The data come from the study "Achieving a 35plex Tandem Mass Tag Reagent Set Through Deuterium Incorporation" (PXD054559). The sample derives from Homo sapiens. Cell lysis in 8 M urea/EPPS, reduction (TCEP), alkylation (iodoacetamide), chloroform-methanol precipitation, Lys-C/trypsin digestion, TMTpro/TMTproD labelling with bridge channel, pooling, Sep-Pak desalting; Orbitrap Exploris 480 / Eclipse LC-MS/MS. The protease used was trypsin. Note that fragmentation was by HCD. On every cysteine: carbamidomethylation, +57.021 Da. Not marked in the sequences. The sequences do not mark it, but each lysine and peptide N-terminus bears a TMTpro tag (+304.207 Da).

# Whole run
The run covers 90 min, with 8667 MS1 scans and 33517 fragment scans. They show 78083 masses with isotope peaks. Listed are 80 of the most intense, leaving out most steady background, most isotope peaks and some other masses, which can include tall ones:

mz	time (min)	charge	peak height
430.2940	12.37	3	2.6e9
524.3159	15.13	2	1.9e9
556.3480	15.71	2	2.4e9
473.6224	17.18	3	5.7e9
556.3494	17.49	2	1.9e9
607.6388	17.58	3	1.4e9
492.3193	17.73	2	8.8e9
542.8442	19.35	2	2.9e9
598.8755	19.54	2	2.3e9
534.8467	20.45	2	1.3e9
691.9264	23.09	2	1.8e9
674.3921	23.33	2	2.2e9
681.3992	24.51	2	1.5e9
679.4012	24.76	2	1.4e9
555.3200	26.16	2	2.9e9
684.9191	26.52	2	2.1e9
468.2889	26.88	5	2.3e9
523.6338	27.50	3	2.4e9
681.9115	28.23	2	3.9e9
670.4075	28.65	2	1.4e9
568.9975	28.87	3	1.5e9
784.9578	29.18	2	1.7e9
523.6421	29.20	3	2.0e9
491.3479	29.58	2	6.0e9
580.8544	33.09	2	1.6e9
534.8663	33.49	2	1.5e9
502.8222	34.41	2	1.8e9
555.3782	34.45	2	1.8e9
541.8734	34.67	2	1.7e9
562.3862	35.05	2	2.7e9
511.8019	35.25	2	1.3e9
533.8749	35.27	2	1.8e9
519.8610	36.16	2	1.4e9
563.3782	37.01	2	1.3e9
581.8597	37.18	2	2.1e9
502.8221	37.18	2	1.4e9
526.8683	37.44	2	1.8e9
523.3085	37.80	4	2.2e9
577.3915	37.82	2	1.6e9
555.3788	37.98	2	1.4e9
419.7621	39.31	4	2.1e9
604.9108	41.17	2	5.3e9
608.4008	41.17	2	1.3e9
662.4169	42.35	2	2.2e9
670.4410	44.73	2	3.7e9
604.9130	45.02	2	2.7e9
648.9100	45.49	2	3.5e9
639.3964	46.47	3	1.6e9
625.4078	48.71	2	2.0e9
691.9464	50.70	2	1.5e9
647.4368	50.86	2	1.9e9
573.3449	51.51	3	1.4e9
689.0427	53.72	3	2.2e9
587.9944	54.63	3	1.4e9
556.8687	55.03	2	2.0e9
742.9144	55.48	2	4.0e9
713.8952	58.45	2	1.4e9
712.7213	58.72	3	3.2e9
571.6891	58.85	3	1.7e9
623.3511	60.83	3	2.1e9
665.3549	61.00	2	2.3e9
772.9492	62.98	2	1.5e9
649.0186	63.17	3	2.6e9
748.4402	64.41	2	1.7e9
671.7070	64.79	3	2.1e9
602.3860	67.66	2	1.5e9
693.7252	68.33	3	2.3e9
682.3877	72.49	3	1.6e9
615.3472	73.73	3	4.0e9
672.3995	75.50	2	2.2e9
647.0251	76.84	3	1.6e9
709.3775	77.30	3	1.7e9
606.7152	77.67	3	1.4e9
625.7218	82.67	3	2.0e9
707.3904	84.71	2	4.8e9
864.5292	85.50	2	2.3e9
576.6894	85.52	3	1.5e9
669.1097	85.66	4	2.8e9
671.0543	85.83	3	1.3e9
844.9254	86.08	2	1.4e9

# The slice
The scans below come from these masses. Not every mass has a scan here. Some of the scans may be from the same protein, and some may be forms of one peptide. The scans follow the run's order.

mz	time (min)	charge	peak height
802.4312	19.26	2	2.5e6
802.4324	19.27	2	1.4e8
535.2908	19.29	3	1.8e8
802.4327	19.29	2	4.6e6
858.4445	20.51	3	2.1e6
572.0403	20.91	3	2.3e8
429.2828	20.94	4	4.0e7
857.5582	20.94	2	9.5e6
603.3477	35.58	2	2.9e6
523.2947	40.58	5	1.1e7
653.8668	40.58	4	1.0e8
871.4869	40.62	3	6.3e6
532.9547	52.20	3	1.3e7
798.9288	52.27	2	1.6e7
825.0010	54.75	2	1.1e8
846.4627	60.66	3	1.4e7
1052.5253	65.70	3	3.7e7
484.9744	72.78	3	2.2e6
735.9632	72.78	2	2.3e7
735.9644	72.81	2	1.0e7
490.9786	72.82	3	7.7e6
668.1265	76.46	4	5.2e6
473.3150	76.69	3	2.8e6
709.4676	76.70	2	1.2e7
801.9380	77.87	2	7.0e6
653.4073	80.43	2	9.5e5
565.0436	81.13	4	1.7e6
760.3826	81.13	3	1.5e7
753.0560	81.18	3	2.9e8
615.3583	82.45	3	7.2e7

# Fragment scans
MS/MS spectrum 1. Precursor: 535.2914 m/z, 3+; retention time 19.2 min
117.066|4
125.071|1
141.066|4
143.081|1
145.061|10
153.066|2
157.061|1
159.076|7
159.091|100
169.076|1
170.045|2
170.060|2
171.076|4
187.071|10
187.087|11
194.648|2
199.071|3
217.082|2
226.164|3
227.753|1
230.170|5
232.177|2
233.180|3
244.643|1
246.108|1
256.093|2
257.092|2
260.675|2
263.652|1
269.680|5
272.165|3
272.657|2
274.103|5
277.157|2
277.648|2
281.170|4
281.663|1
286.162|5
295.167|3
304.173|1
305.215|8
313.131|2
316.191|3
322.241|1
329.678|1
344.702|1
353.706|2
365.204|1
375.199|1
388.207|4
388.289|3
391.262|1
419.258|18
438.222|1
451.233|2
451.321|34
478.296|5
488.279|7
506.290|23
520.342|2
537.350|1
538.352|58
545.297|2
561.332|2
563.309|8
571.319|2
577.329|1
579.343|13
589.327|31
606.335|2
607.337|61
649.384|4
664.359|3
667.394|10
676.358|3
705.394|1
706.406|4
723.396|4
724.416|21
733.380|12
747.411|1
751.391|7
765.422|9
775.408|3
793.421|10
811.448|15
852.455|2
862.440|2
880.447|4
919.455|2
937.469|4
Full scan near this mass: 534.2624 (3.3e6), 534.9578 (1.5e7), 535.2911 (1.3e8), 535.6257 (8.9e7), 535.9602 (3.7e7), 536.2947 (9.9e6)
Assignments: 117.07 int SG-28 | 145.06 int SG | 159.08 int GE-28 | 159.09 imm(W) | 187.07 int GE | 199.07 int ES-18 | 217.08 int ES | 226.16 y1^2 | 256.09 int SGE-18 | 260.68 y2-18^2 | 269.68 y2^2 | 274.10 int SGE | 305.22 tag ion | 353.71 y4-18^2 | 391.26 a1 | 419.26 b1 | 451.32 y1 | 478.30 a2 | 488.28 b2-18 | 506.29 b2 | 520.34 y2-18 | 538.35 y2 | 579.34 a3 | 589.33 b3-18 | 607.34 b3 | 649.38 y3-18 | 667.39 y3 | 706.41 y4-18 | 724.42 y4 | 765.42 a4 | 775.41 b4-18 | 793.42 b4 | 811.45 y5 | 852.46 a5 | 862.44 b5-18 | 880.45 b5 | 919.46 b6-18 | 937.47 b6
Likeliest peptide: NSTWSGESK (99%)

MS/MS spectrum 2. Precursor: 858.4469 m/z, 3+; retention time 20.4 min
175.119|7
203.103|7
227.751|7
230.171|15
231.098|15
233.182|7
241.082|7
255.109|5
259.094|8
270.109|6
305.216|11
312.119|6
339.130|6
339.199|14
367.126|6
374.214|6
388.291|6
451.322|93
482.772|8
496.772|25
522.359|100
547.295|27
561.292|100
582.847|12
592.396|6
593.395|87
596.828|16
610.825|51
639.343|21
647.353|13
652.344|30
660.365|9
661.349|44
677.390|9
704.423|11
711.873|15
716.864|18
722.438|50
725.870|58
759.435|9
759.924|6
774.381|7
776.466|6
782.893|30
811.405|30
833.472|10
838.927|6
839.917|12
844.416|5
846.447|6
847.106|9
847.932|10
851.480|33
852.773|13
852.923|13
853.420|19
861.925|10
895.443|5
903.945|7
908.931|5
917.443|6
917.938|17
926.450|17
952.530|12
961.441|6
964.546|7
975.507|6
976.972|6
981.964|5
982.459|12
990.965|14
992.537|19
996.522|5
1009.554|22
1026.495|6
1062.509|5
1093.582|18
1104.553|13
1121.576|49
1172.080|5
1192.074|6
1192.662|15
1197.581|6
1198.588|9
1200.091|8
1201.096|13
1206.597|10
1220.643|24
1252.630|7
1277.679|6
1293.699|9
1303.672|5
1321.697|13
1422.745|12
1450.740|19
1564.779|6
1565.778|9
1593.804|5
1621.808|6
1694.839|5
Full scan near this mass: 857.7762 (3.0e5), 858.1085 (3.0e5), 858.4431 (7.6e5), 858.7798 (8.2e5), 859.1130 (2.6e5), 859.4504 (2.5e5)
Assignments: 203.10 int TE-28 | 231.10 int TE | 241.08 int EE-18 | 259.09 int EE | 305.22 tag ion | 339.20 b3^2 | 451.32 y1 | 496.77 b6^2 | 522.36 y2 | 561.29 b7^2 | 593.40 y3 | 610.83 b8^2 | 652.34 b9-18^2 | 660.37 b3-17 | 661.35 b9^2 | 677.39 b3 | 704.42 y4-18 | 716.86 b10-18^2 | 722.44 y4 | 725.87 b10^2 | 759.44 b4-17 | 774.38 b11-17^2 | 776.47 b4 | 782.89 b11^2 | 811.41 b12^2 | 833.47 y5-18 | 851.48 y5 | 852.77 precursor-17^3 | 852.92 b13-18^2 | 853.42 b13-17^2 | 861.93 b13^2 | 917.44 b14-18^2 | 917.94 b14-17^2 | 926.45 b14^2 | 952.53 y6 | 964.55 a6 | 975.51 b6-17 | 981.96 b15-18^2 | 982.46 b15-17^2 | 990.97 b15^2 | 992.54 b6 | 1009.55 y7 | 1026.50 b16^2 | 1093.58 a7 | 1104.55 b7-17 | 1121.58 b7 | 1220.64 b8 | 1252.63 y9 | 1293.70 a9 | 1303.67 b9-18 | 1321.70 b9 | 1422.75 a10 | 1450.74 b10 | 1564.78 b11 | 1565.78 b11 M+1 | 1593.80 a12 | 1621.81 b12
Likeliest peptide: RSEVSEEVTENGTEEAAK (99%)

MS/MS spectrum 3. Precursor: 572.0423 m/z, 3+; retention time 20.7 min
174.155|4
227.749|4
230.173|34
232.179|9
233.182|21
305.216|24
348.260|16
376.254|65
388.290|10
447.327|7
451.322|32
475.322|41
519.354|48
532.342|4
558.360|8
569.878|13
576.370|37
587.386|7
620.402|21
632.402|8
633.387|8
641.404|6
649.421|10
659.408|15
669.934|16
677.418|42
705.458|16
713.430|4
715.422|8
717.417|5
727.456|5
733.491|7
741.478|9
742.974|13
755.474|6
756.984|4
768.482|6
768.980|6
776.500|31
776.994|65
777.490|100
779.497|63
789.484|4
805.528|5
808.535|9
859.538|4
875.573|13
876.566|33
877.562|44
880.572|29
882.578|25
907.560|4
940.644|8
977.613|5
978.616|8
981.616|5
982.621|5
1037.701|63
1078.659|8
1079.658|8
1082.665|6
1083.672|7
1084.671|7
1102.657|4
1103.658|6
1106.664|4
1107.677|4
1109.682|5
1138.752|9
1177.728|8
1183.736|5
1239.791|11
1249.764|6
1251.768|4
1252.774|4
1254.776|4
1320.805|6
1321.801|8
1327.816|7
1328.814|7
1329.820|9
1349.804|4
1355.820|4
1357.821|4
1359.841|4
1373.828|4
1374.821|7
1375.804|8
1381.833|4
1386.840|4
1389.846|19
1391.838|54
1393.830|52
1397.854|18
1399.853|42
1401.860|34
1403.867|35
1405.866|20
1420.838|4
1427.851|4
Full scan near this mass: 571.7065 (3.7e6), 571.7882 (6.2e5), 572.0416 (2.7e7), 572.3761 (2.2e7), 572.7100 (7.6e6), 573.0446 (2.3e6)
Assignments: 305.22 tag ion | 348.26 a1 | 376.25 b1 | 447.33 a2 | 451.32 y1 | 475.32 b2 | 519.35 y4^2 | 558.36 b3-18 | 569.88 y5^2 | 576.37 b3 | 587.39 int PGK | 620.40 y6^2 | 632.40 b7^2 | 649.42 a4 | 659.41 b4-18 | 669.93 y7^2 | 677.42 b4 | 940.64 y3 | 1037.70 y4 | 1138.75 y5 | 1239.79 y6
Likeliest peptide: AVTTPGKK (99%)

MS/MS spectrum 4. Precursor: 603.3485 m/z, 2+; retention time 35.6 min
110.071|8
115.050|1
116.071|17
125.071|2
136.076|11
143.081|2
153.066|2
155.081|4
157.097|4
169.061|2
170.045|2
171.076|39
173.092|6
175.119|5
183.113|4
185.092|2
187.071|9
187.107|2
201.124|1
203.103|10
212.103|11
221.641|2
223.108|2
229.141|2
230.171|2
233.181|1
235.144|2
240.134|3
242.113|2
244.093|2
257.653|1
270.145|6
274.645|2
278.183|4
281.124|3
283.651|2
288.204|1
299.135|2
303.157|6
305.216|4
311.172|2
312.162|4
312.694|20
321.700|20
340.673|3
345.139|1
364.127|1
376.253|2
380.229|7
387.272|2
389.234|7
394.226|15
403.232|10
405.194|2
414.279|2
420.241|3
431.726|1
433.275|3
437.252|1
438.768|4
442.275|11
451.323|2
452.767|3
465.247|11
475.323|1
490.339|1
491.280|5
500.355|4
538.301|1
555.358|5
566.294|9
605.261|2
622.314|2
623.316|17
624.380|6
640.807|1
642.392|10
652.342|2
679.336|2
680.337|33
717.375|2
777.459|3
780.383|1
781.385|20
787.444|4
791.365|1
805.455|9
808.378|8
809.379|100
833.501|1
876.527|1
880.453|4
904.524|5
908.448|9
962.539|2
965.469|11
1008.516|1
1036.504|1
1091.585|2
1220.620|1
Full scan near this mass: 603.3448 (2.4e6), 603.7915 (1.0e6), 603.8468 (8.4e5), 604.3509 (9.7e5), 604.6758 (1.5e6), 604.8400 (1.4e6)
Assignments: 110.07 imm(H) | 116.07 y1 | 136.08 imm(Y) | 185.09 y2-18 | 203.10 y2 | 305.22 tag ion | 394.23 b4-18^2 | 403.23 b4^2 | 414.28 a1 | 442.28 b1 | 452.77 b5^2 | 555.36 b2 | 624.38 b3-18 | 642.39 b3 | 777.46 a4 | 787.44 b4-18 | 805.46 b4 | 876.53 a5 | 904.52 b5
Likeliest peptide: HLSYVVSP (99%)

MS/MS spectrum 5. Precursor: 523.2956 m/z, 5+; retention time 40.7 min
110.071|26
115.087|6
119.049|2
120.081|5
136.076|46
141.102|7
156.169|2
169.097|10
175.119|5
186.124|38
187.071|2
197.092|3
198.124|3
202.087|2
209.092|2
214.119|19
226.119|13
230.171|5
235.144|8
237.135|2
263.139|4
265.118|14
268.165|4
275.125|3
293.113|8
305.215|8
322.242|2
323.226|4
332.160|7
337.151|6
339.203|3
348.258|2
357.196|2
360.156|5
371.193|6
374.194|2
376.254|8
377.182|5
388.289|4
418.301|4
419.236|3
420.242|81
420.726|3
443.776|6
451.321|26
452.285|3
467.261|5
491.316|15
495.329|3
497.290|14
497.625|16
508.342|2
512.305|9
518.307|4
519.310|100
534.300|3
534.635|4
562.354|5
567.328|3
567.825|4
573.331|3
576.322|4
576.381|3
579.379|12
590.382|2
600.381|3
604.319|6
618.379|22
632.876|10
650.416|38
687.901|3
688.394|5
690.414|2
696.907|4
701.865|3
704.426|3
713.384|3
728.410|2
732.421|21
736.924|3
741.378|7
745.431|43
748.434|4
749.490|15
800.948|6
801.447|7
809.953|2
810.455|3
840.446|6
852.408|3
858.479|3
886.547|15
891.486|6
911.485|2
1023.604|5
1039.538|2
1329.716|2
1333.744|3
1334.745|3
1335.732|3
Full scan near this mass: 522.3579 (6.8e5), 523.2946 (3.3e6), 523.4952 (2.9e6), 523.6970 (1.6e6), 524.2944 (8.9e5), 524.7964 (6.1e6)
Assignments: 110.07 imm(H) | 136.08 imm(Y) | 186.12 int VN-28 | 198.12 int PQ-28 | 214.12 int VN | 226.12 int PQ | 235.14 int VY-28 | 237.14 int HV | 263.14 int VY | 265.12 int YE-28 | 275.13 int HH | 293.11 int YE | 305.22 tag ion | 339.20 int PQL | 374.19 int HHV | 377.18 int NVY | 420.24 b1 | 443.78 y5^2 | 451.32 y1 | 467.26 int PQLQ | 491.32 a2 | 497.29 y10^3 | 497.63 y10^3 M+1 | 512.31 y6^2 | 519.31 b2 | 562.35 y2-17 | 567.83 y7-17^2 | 579.38 y2 | 590.38 a3 | 604.32 int PQLQH | 618.38 b3 | 632.88 y8^2 | 650.42 y3 | 688.39 y9-17^2 | 696.91 y9^2 | 704.43 a4 | 732.42 b4 | 736.92 y10-17^2 | 741.38 int PQLQHH | 745.43 y10^2 | 749.49 y4 | 800.95 y11-18^2 | 801.45 y11-17^2 | 809.95 y11^2 | 810.46 y11^2 M+1 | 886.55 y5 | 891.49 y12^2 | 1023.60 y6
Likeliest peptide: DVVNVYEPQLQHHVAQK (99%)

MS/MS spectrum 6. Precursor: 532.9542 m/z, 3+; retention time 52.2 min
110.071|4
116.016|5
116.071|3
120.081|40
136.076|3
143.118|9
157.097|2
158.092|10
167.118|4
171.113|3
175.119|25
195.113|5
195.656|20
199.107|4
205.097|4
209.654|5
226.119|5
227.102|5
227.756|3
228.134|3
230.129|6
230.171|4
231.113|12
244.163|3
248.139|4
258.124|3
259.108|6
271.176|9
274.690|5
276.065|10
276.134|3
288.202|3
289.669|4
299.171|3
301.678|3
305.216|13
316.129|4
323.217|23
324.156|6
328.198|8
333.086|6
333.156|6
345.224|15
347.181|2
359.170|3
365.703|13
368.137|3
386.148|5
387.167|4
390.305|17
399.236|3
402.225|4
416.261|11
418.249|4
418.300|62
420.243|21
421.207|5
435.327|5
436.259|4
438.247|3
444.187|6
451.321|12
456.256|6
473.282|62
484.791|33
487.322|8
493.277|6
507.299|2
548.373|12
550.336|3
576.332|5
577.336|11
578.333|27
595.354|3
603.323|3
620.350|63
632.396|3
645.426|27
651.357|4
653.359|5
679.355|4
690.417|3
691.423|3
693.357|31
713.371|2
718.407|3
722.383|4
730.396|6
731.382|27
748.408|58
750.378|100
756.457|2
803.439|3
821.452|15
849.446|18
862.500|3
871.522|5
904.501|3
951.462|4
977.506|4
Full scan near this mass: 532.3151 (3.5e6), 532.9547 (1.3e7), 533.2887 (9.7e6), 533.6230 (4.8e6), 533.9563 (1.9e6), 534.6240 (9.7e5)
Assignments: 120.08 imm(F) | 143.12 int GI-28 | 157.10 int GV | 158.09 y1-17 | 171.11 int GI | 175.12 y1 | 205.10 int FG | 228.13 int VQ | 248.14 int QF-28 | 271.18 y2-17 | 276.07 int CD | 276.13 int QF | 288.20 y2 | 299.17 int GAGI | 305.22 tag ion | 328.20 y3-17 | 333.09 int CDG | 333.16 int QFG | 345.22 y3 | 390.31 a1 | 399.24 y4-17 | 416.26 y4 | 418.30 b1 | 456.26 y5-17 | 473.28 y5 | 550.34 a2 | 578.33 b2 | 603.32 y6-17 | 620.35 y6 | 693.36 b3 | 722.38 a4 | 731.38 y7-17 | 748.41 y7 | 750.38 b4 | 821.45 a5 | 849.45 b5 | 904.50 y9 | 977.51 b6
Likeliest peptide: ICDGVQFGAGIR (99%)

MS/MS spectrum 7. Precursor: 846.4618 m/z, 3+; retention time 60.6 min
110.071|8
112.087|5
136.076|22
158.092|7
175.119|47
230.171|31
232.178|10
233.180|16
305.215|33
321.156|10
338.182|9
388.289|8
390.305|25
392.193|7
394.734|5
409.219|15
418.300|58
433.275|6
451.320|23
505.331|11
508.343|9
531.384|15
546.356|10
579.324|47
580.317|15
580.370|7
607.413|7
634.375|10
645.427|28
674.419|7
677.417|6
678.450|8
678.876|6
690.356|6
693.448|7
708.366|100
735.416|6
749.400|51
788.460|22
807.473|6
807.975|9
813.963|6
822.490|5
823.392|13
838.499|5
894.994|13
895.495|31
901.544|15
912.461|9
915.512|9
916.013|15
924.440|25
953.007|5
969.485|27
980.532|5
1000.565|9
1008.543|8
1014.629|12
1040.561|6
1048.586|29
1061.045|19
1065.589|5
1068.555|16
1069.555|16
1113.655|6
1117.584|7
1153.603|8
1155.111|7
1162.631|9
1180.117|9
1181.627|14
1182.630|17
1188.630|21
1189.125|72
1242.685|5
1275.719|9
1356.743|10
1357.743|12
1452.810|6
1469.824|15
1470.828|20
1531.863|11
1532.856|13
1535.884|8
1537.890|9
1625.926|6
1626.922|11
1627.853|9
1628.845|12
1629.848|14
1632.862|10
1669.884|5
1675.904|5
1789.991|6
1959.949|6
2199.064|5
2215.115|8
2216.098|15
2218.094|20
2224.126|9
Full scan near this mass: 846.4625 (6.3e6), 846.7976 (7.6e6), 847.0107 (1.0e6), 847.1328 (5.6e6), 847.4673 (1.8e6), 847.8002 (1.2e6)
Assignments: 112.09 imm(R-17) | 136.08 imm(Y) | 158.09 y1-17 | 175.12 y1 | 305.22 tag ion | 321.16 y2-17 | 338.18 y2 | 390.31 a1 | 392.19 y3-17 | 409.22 y3 | 418.30 b1 | 505.33 b2 | 579.32 y5 | 634.38 b3 | 678.88 y9^2 | 690.36 y6-18 | 708.37 y6 | 735.42 y10^2 | 749.40 b4 | 807.47 b9^2 | 807.98 b9^2 M+1 | 823.39 y7 | 894.99 y13^2 | 912.46 b5 | 915.51 b11^2 | 916.01 b11^2 M+1 | 924.44 y8 | 969.49 b6 | 1008.54 b13^2 | 1040.56 a7 | 1068.56 b7 | 1069.56 b7 M+1 | 1181.63 b8 | 1182.63 b8 M+1 | 1356.74 y9 | 1357.74 y9 M+1 | 1452.81 y10-17 | 1469.82 y10 | 1470.83 y10 M+1 | 1625.93 y12 | 1626.92 y12 M+1
Likeliest peptide: LSEDYGVLKTDEGIAYR (99%)

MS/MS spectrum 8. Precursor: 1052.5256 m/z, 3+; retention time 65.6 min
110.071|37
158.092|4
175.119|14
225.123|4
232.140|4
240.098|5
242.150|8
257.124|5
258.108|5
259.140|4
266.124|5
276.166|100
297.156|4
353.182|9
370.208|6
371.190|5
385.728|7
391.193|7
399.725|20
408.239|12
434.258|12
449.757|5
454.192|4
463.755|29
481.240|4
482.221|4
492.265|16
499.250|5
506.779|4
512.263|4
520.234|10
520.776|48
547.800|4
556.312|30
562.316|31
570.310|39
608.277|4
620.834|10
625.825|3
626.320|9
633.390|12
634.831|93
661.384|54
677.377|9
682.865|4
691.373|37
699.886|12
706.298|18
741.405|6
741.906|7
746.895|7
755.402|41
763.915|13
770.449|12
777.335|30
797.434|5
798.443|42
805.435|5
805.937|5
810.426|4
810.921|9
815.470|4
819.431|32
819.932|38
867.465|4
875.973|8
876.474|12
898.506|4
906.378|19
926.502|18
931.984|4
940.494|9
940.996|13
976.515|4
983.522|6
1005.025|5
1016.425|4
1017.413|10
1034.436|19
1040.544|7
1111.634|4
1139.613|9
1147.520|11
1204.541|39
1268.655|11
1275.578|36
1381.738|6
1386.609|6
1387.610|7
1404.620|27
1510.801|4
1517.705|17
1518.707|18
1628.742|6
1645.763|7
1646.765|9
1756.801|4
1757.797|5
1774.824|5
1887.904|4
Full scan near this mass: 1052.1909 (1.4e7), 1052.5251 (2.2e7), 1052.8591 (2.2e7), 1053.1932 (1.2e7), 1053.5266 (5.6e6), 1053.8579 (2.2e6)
Assignments: 110.07 imm(H) | 158.09 y1-17 | 175.12 y1 | 240.10 int QE-18 | 242.15 int LQ | 257.12 int QQ | 258.11 int QE | 259.14 y2-17 | 266.12 int HQ | 276.17 y2 | 353.18 int ELQ-18 | 370.21 int LQQ | 371.19 int ELQ | 391.19 y3 | 399.73 b4^2 | 434.26 b1 | 463.76 b5^2 | 492.27 b6^2 | 499.25 int ELQQ | 512.26 b7-17^2 | 520.23 y4 | 520.78 b7^2 | 562.32 b2 | 570.31 b8^2 | 625.83 b9-18^2 | 626.32 b9-17^2 | 633.39 a3 | 634.83 b9^2 | 661.38 b3 | 682.87 b10-17^2 | 691.37 b10^2 | 706.30 y6 | 746.90 b11-17^2 | 755.40 b11^2 | 770.45 a4 | 777.34 y7 | 798.44 b4 | 810.43 b12-18^2 | 810.92 b12-17^2 | 819.43 b12^2 | 819.93 b12^2 M+1 | 867.47 b13-17^2 | 875.97 b13^2 | 876.47 b13^2 M+1 | 898.51 a5 | 906.38 y8 | 926.50 b5 | 931.98 b14-17^2 | 940.49 b14^2 | 941.00 b14^2 M+1 | 983.52 b6 | 1016.43 y9-18 | 1017.41 y9-17 | 1034.44 y9 | 1040.54 b7 | 1139.61 b8 | 1147.52 y10 | 1204.54 y11 | 1268.66 b9 | 1275.58 y12 | 1381.74 b10 | 1386.61 y13-18 | 1387.61 y13-18 M+1 | 1404.62 y13 | 1517.71 y14 | 1518.71 y14 M+1 | 1628.74 y15-17 | 1645.76 y15 | 1646.77 y15 M+1 | 1756.80 y16-17 | 1757.80 y16-17 M+1
Likeliest peptide: EQVHQGGVELQQLEAGLQEAGEEDTR with an M+1 precursor (95%)

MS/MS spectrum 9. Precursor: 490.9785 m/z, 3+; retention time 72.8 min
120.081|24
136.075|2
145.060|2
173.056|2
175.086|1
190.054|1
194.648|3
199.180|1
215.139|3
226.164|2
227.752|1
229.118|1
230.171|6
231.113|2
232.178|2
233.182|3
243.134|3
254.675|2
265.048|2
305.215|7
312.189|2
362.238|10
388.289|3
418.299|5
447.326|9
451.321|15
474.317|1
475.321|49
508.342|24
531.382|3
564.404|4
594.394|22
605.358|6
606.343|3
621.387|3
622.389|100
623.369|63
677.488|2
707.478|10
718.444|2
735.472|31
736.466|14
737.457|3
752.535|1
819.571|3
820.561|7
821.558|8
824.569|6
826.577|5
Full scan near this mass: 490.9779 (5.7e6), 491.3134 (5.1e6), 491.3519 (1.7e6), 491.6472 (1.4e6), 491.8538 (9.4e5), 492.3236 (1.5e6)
Assignments: 120.08 imm(F) | 145.06 int DG-28 | 173.06 int DG | 226.16 y1^2 | 229.12 int ID | 254.68 y2^2 | 305.22 tag ion | 312.19 y3^2 | 362.24 b1 | 447.33 a2 | 451.32 y1 | 475.32 b2 | 508.34 y2 | 594.39 a3 | 605.36 y3-18 | 606.34 y3-17 | 622.39 b3 | 623.37 y3 | 707.48 a4 | 718.44 y4-18 | 735.47 b4
Likeliest peptide: GLFIIDGK (99%)

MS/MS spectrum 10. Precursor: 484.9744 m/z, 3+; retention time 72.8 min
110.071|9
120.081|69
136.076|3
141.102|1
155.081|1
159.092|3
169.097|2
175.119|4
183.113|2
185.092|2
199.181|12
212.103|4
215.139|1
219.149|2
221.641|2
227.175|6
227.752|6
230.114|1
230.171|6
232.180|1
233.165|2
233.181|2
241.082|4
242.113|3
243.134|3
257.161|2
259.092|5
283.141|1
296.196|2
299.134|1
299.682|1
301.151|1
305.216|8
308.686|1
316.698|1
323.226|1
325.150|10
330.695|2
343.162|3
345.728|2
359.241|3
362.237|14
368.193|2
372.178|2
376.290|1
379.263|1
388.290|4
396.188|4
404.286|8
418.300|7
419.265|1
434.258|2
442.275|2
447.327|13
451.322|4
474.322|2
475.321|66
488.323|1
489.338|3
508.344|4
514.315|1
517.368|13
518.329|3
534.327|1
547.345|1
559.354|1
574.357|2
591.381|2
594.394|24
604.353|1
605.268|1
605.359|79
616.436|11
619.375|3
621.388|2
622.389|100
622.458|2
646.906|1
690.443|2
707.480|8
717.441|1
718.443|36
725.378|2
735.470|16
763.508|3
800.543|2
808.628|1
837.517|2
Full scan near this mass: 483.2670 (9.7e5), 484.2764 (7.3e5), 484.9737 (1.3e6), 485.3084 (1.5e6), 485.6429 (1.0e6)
Compared with scan 9, the neutral mass is about 18.01 Da lighter. The peaks in common include scan 9's b1, b2, b3, b4, y1 and y2. Moved by the same mass: that scan's y3 to 605.36.
Assignments: 120.08 imm(F) | 199.18 int II-28 | 227.18 int II | 305.22 tag ion | 362.24 b1 | 447.33 a2 | 451.32 y1 | 475.32 b2 | 508.34 y2 | 594.39 a3 | 605.36 y3 | 622.39 b3 | 707.48 a4 | 718.44 y4 | 735.47 b4
Likeliest peptide: GLFIID(-18.01)GK (90%)

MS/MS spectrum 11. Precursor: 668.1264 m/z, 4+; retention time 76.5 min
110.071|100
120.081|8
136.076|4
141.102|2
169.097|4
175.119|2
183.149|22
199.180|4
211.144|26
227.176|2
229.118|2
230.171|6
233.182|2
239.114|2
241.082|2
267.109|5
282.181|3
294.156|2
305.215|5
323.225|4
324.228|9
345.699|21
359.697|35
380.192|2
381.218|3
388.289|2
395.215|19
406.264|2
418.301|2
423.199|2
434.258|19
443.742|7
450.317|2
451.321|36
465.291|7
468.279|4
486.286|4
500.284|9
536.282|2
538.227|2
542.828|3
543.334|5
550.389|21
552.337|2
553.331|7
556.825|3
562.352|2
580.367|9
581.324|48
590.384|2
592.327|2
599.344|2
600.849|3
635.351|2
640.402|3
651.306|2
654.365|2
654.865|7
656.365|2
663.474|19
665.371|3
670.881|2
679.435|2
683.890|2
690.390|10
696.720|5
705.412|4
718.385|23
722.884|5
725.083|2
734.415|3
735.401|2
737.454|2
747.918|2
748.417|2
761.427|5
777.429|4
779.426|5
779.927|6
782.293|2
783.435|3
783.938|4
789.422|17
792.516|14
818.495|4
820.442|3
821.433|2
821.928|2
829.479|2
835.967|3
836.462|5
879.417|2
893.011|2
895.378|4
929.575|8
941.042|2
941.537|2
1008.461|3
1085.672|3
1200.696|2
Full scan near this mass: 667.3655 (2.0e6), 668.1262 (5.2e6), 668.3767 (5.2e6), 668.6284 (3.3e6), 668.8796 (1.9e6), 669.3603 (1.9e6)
Assignments: 110.07 imm(H) | 120.08 imm(F) | 141.10 int AP-28 | 169.10 int AP | 183.15 int PL-28 | 199.18 int LI-28 | 211.14 int PL | 227.18 int LI | 229.12 int ID | 239.11 int HE-28 | 267.11 int HE | 282.18 int APL | 294.16 int GVH | 305.22 tag ion | 324.23 int PLI | 359.70 b3^2 | 380.19 int HEL | 395.22 b4^2 | 406.26 a1 | 423.20 int GVHE | 434.26 b1 | 443.74 b5^2 | 451.32 y1 | 465.29 y5^2 | 500.28 b6^2 | 543.33 y7^2 | 550.39 y2 | 552.34 int PLIID | 553.33 a2 | 556.83 b7^2 | 581.32 b2 | 600.85 y8^2 | 656.37 y9-18^2 | 663.47 y3 | 665.37 y9^2 | 670.88 b9^2 | 690.39 a3 | 718.39 b3 | 722.88 y10^2 | 735.40 b10^2 | 761.43 a4 | 779.43 y11^2 | 779.93 y11^2 M+1 | 789.42 b4 | 792.52 y4 | 821.43 b12^2 | 821.93 b12^2 M+1 | 835.97 y12^2 | 836.46 y12^2 M+1 | 929.58 y5 | 941.04 y14^2 | 941.54 y14^2 M+1 | 1085.67 y7 | 1200.70 y8
Likeliest peptide: EFHAPLIIDEN(+0.98)GVHELVK (99%)

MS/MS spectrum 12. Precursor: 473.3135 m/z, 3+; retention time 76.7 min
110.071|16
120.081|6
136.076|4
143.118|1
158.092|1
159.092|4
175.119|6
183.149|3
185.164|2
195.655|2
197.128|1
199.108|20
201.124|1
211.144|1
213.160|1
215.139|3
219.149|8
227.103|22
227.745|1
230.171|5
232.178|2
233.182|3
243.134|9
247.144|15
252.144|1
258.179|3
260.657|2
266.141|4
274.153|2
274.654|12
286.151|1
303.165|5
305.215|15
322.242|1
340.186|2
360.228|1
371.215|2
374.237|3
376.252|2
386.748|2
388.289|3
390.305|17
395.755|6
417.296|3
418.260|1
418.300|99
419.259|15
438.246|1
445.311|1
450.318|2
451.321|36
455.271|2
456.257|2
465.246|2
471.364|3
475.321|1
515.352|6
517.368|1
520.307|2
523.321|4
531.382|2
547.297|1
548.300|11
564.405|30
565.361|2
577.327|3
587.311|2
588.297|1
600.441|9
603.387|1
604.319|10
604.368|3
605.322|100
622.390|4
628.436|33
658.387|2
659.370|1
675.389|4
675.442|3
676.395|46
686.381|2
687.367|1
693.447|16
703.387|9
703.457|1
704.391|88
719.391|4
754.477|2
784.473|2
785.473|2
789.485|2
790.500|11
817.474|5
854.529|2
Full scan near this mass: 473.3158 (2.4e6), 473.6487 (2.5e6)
Assignments: 305.22 tag ion | 340.19 int LPE | 386.75 y4-18^2 | 390.31 a1 | 395.76 y4^2 | 418.30 b1 | 451.32 y1 | 515.35 b2 | 564.41 y2 | 600.44 a3 | 628.44 b3 | 675.44 y3-18 | 693.45 y3 | 790.50 y4 | 854.53 b5
Likeliest peptide: IPLPEIK (90%); IPLPELK (5%)

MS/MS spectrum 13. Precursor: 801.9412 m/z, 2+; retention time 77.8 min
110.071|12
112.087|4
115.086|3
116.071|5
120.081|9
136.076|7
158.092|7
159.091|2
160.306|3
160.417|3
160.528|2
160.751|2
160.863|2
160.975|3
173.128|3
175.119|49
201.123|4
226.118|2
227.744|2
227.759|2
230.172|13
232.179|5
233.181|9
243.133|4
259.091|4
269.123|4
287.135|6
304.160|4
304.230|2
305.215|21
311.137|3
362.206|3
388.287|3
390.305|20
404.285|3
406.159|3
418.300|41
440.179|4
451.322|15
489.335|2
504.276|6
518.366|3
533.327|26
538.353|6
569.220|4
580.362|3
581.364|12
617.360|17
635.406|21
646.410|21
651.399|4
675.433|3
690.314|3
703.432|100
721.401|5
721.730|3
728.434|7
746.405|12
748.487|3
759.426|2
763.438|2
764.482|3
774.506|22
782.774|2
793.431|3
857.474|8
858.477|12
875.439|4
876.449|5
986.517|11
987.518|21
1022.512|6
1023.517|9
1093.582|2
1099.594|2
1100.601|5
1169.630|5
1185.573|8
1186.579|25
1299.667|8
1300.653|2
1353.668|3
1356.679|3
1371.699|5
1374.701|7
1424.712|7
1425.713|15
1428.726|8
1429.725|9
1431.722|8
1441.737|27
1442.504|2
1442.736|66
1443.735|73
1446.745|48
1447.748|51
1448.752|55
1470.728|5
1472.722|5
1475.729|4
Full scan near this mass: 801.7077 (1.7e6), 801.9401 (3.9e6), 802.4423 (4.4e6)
Assignments: 112.09 imm(R-17) | 120.08 imm(F) | 136.08 imm(Y) | 158.09 y1-17 | 175.12 y1 | 287.14 y2-17 | 304.16 y2 | 305.22 tag ion | 390.31 a1 | 406.16 int FEE | 418.30 b1 | 440.18 int YFE | 504.28 y4 | 569.22 int YFEE | 581.36 b2 | 617.36 y5 | 728.43 b3 | 746.41 y6 | 793.43 precursor-17^2 | 857.47 b4 | 875.44 y7 | 986.52 b5 | 1022.51 y8 | 1099.59 b6 | 1185.57 y9
Likeliest peptide: LYFEELSLER (99%)

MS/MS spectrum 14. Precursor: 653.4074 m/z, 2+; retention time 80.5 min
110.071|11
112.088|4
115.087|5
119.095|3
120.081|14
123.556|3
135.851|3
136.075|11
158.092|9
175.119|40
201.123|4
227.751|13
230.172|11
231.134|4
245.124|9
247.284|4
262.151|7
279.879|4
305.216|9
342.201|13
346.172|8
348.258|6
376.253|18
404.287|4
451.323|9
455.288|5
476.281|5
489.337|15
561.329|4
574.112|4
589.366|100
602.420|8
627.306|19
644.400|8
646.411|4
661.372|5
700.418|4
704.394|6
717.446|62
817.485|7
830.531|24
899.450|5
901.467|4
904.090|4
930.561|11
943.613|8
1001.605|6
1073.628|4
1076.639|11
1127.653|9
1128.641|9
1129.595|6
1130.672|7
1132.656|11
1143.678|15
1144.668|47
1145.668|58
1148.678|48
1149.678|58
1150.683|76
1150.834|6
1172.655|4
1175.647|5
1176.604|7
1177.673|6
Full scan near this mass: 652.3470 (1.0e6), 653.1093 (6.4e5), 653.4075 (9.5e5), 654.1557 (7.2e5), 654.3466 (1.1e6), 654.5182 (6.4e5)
Assignments: 112.09 imm(R-17) | 158.09 y1-17 | 175.12 y1 | 245.12 y2-17 | 262.15 y2 | 305.22 tag ion | 342.20 int ILD | 346.17 y3-17 | 348.26 a1 | 376.25 b1 | 455.29 int ILDI | 476.28 y4 | 489.34 b2 | 589.37 y5 | 602.42 b3 | 644.40 precursor-18^2 | 704.39 y6 | 717.45 b4 | 817.49 y7 | 830.53 b5 | 930.56 y8 | 943.61 b6
Likeliest peptide: AILDIITSR (99%)

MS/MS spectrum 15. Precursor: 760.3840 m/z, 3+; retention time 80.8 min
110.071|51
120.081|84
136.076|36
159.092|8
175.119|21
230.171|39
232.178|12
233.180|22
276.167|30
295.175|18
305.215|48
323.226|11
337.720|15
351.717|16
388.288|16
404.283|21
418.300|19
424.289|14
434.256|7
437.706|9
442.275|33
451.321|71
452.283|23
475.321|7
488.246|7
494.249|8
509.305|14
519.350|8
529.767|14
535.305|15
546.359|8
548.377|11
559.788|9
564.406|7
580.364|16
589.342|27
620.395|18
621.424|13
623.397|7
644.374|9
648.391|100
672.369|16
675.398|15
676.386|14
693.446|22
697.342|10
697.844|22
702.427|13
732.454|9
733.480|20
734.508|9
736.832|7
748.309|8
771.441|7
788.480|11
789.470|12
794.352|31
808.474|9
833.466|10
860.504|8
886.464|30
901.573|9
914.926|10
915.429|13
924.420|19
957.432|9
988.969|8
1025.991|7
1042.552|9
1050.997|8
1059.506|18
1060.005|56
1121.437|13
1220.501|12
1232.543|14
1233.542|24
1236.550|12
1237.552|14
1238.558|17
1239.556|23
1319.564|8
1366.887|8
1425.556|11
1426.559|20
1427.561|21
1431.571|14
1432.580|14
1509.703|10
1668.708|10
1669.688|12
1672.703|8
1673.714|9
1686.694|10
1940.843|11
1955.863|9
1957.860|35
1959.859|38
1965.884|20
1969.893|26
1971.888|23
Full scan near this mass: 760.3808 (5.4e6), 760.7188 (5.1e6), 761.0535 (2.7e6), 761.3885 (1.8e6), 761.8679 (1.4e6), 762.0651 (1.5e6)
Assignments: 120.08 imm(F) | 136.08 imm(Y) | 305.22 tag ion | 424.29 a1 | 451.32 y1 | 452.28 b1 | 509.31 b2 | 580.36 y2 | 644.37 a3 | 672.37 b3 | 693.45 y3 | 697.34 y9^2 | 771.44 b4 | 808.47 y4 | 886.46 b5
Likeliest peptide: FGYVDFESAEDLEK with a sodium ion in place of a proton (+21.982 Da) (unlocalised) (75%); something unlisted (25%)

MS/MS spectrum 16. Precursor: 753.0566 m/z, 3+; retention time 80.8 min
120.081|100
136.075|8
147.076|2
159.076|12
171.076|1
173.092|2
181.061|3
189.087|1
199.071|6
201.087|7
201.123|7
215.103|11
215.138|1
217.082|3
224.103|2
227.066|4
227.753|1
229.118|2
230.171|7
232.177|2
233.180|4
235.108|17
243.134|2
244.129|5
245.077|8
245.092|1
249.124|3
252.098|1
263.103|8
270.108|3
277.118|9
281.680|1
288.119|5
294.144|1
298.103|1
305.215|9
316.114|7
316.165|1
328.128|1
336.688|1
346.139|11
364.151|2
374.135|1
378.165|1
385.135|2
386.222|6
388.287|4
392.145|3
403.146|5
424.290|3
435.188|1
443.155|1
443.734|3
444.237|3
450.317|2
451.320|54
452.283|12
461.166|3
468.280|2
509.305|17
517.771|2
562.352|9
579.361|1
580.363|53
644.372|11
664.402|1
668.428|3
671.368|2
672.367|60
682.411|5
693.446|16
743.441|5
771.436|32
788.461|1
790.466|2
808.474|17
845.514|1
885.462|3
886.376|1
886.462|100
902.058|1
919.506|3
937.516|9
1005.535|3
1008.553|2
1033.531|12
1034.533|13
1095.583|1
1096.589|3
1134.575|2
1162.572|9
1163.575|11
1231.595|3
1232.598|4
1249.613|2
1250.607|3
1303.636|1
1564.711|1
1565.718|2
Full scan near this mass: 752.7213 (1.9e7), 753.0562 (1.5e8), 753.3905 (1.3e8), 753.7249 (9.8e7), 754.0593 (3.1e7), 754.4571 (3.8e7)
Assignments: 120.08 imm(F) | 136.08 imm(Y) | 159.08 int SA | 173.09 int AE-28 | 189.09 int ES-28 | 199.07 int ES-18 | 201.09 int AE | 201.12 int DL-28 | 215.10 int VD | 215.14 int LE-28 | 217.08 int ES | 227.07 int ED-18 | 229.12 int DL | 235.11 int DF-28 | 243.13 int LE | 245.08 int ED | 249.12 int FE-28 | 263.10 int DF | 270.11 int ESA-18 | 277.12 int FE | 281.68 y2-18^2 | 288.12 int ESA | 298.10 int AED-18 | 305.22 tag ion | 316.11 int AED | 346.14 int FES-18 | 364.15 int FES | 374.14 int DFE-18 | 378.17 int YVD | 392.15 int DFE | 403.15 int SAED | 424.29 a1 | 435.19 int GYVD | 451.32 y1 | 452.28 b1 | 509.31 b2 | 562.35 y2-18 | 580.36 y2 | 644.37 a3 | 672.37 b3 | 693.45 y3 | 743.44 a4 | 771.44 b4 | 790.47 y4-18 | 808.47 y4 | 886.46 b5 | 919.51 y5-18 | 937.52 y5 | 1005.54 a6 | 1008.55 y6 | 1033.53 b6 | 1034.53 b6 M+1 | 1095.58 y7 | 1134.58 a7 | 1162.57 b7 | 1163.58 b7 M+1 | 1231.60 b8-18 | 1232.60 b8-18 M+1 | 1249.61 b8 | 1564.71 b11 | 1565.72 b11 M+1
Likeliest peptide: FGYVDFESAEDLEK (99%)

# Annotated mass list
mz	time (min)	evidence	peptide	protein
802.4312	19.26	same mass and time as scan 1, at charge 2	NSTWSGESK	NCL
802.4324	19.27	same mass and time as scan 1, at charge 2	NSTWSGESK	NCL
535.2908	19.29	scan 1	NSTWSGESK	NCL
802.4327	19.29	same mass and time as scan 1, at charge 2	NSTWSGESK	NCL
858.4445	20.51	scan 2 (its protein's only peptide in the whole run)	RSEVSEEVTENGTEEAAK	POLR1F (rests on one peptide)
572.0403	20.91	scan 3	AVTTPGKK	NCL
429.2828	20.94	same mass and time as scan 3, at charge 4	AVTTPGKK	NCL
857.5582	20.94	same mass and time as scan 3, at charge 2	AVTTPGKK	NCL
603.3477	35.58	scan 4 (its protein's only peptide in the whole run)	HLSYVVSP	ERRFI1 (rests on one peptide)
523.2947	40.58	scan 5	DVVNVYEPQLQHHVAQK	UAP1
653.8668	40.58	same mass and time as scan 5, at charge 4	DVVNVYEPQLQHHVAQK	UAP1
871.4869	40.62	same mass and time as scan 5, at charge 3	DVVNVYEPQLQHHVAQK	UAP1
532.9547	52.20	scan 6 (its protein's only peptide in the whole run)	ICDGVQFGAGIR	SAMM50 (rests on one peptide)
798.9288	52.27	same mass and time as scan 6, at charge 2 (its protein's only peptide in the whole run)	ICDGVQFGAGIR	SAMM50 (rests on one peptide)
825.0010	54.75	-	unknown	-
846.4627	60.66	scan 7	LSEDYGVLKTDEGIAYR	PRDX2
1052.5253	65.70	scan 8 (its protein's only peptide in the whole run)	EQVHQGGVELQQLEAGLQEAGEEDTR with an M+1 precursor	SPC24 (rests on one peptide)
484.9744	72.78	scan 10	GLFIID(-18.01)GK	PRDX2
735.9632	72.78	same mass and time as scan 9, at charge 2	GLFIIDGK	PRDX2
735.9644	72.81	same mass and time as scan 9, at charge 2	GLFIIDGK	PRDX2
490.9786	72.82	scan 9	GLFIIDGK	PRDX2
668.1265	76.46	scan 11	EFHAPLIIDEN(+0.98)GVHELVK	UAP1
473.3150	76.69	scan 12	IPLPEIK	CPS1 (or a close relative)
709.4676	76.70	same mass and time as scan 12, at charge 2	IPLPEIK	CPS1 (or a close relative)
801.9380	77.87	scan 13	LYFEELSLER	CPS1
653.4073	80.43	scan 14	AILDIITSR	ANXA6
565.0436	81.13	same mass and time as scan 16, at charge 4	FGYVDFESAEDLEK	NCL
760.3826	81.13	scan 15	FGYVDFESAEDLEK, carrying a sodium ion in place of a proton (+21.982 Da) at an undetermined site (uncertain)	NCL, if the peptide is right
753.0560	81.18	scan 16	FGYVDFESAEDLEK	NCL
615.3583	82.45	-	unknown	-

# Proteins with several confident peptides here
- Scans 1, 3 and 16: 3 peptides of Nucleolin (NCL, P19338). These scans cover residues 103-110, 349-362 and 478-486 of its 710 residues. Scan 15 may belong here too.
- Scans 5 and 11: 2 peptides of UDP-N-acetylhexosamine pyrophosphorylase (UAP1, Q16222). These scans cover residues 340-356 and 502-519 of its 522 residues.
- Scans 7, 9 and 10: 2 peptides of Peroxiredoxin-2 (PRDX2, P32119). These scans cover residues 111-135 of its 198 residues.
- Scans 12 and 13: 2 peptides of Carbamoyl-phosphate synthase [ammonia], mitochondrial (CPS1, P31327). These scans cover residues 745-751 and 1030-1039 of its 1500 residues. 1 of the peptides could also come from a close relative.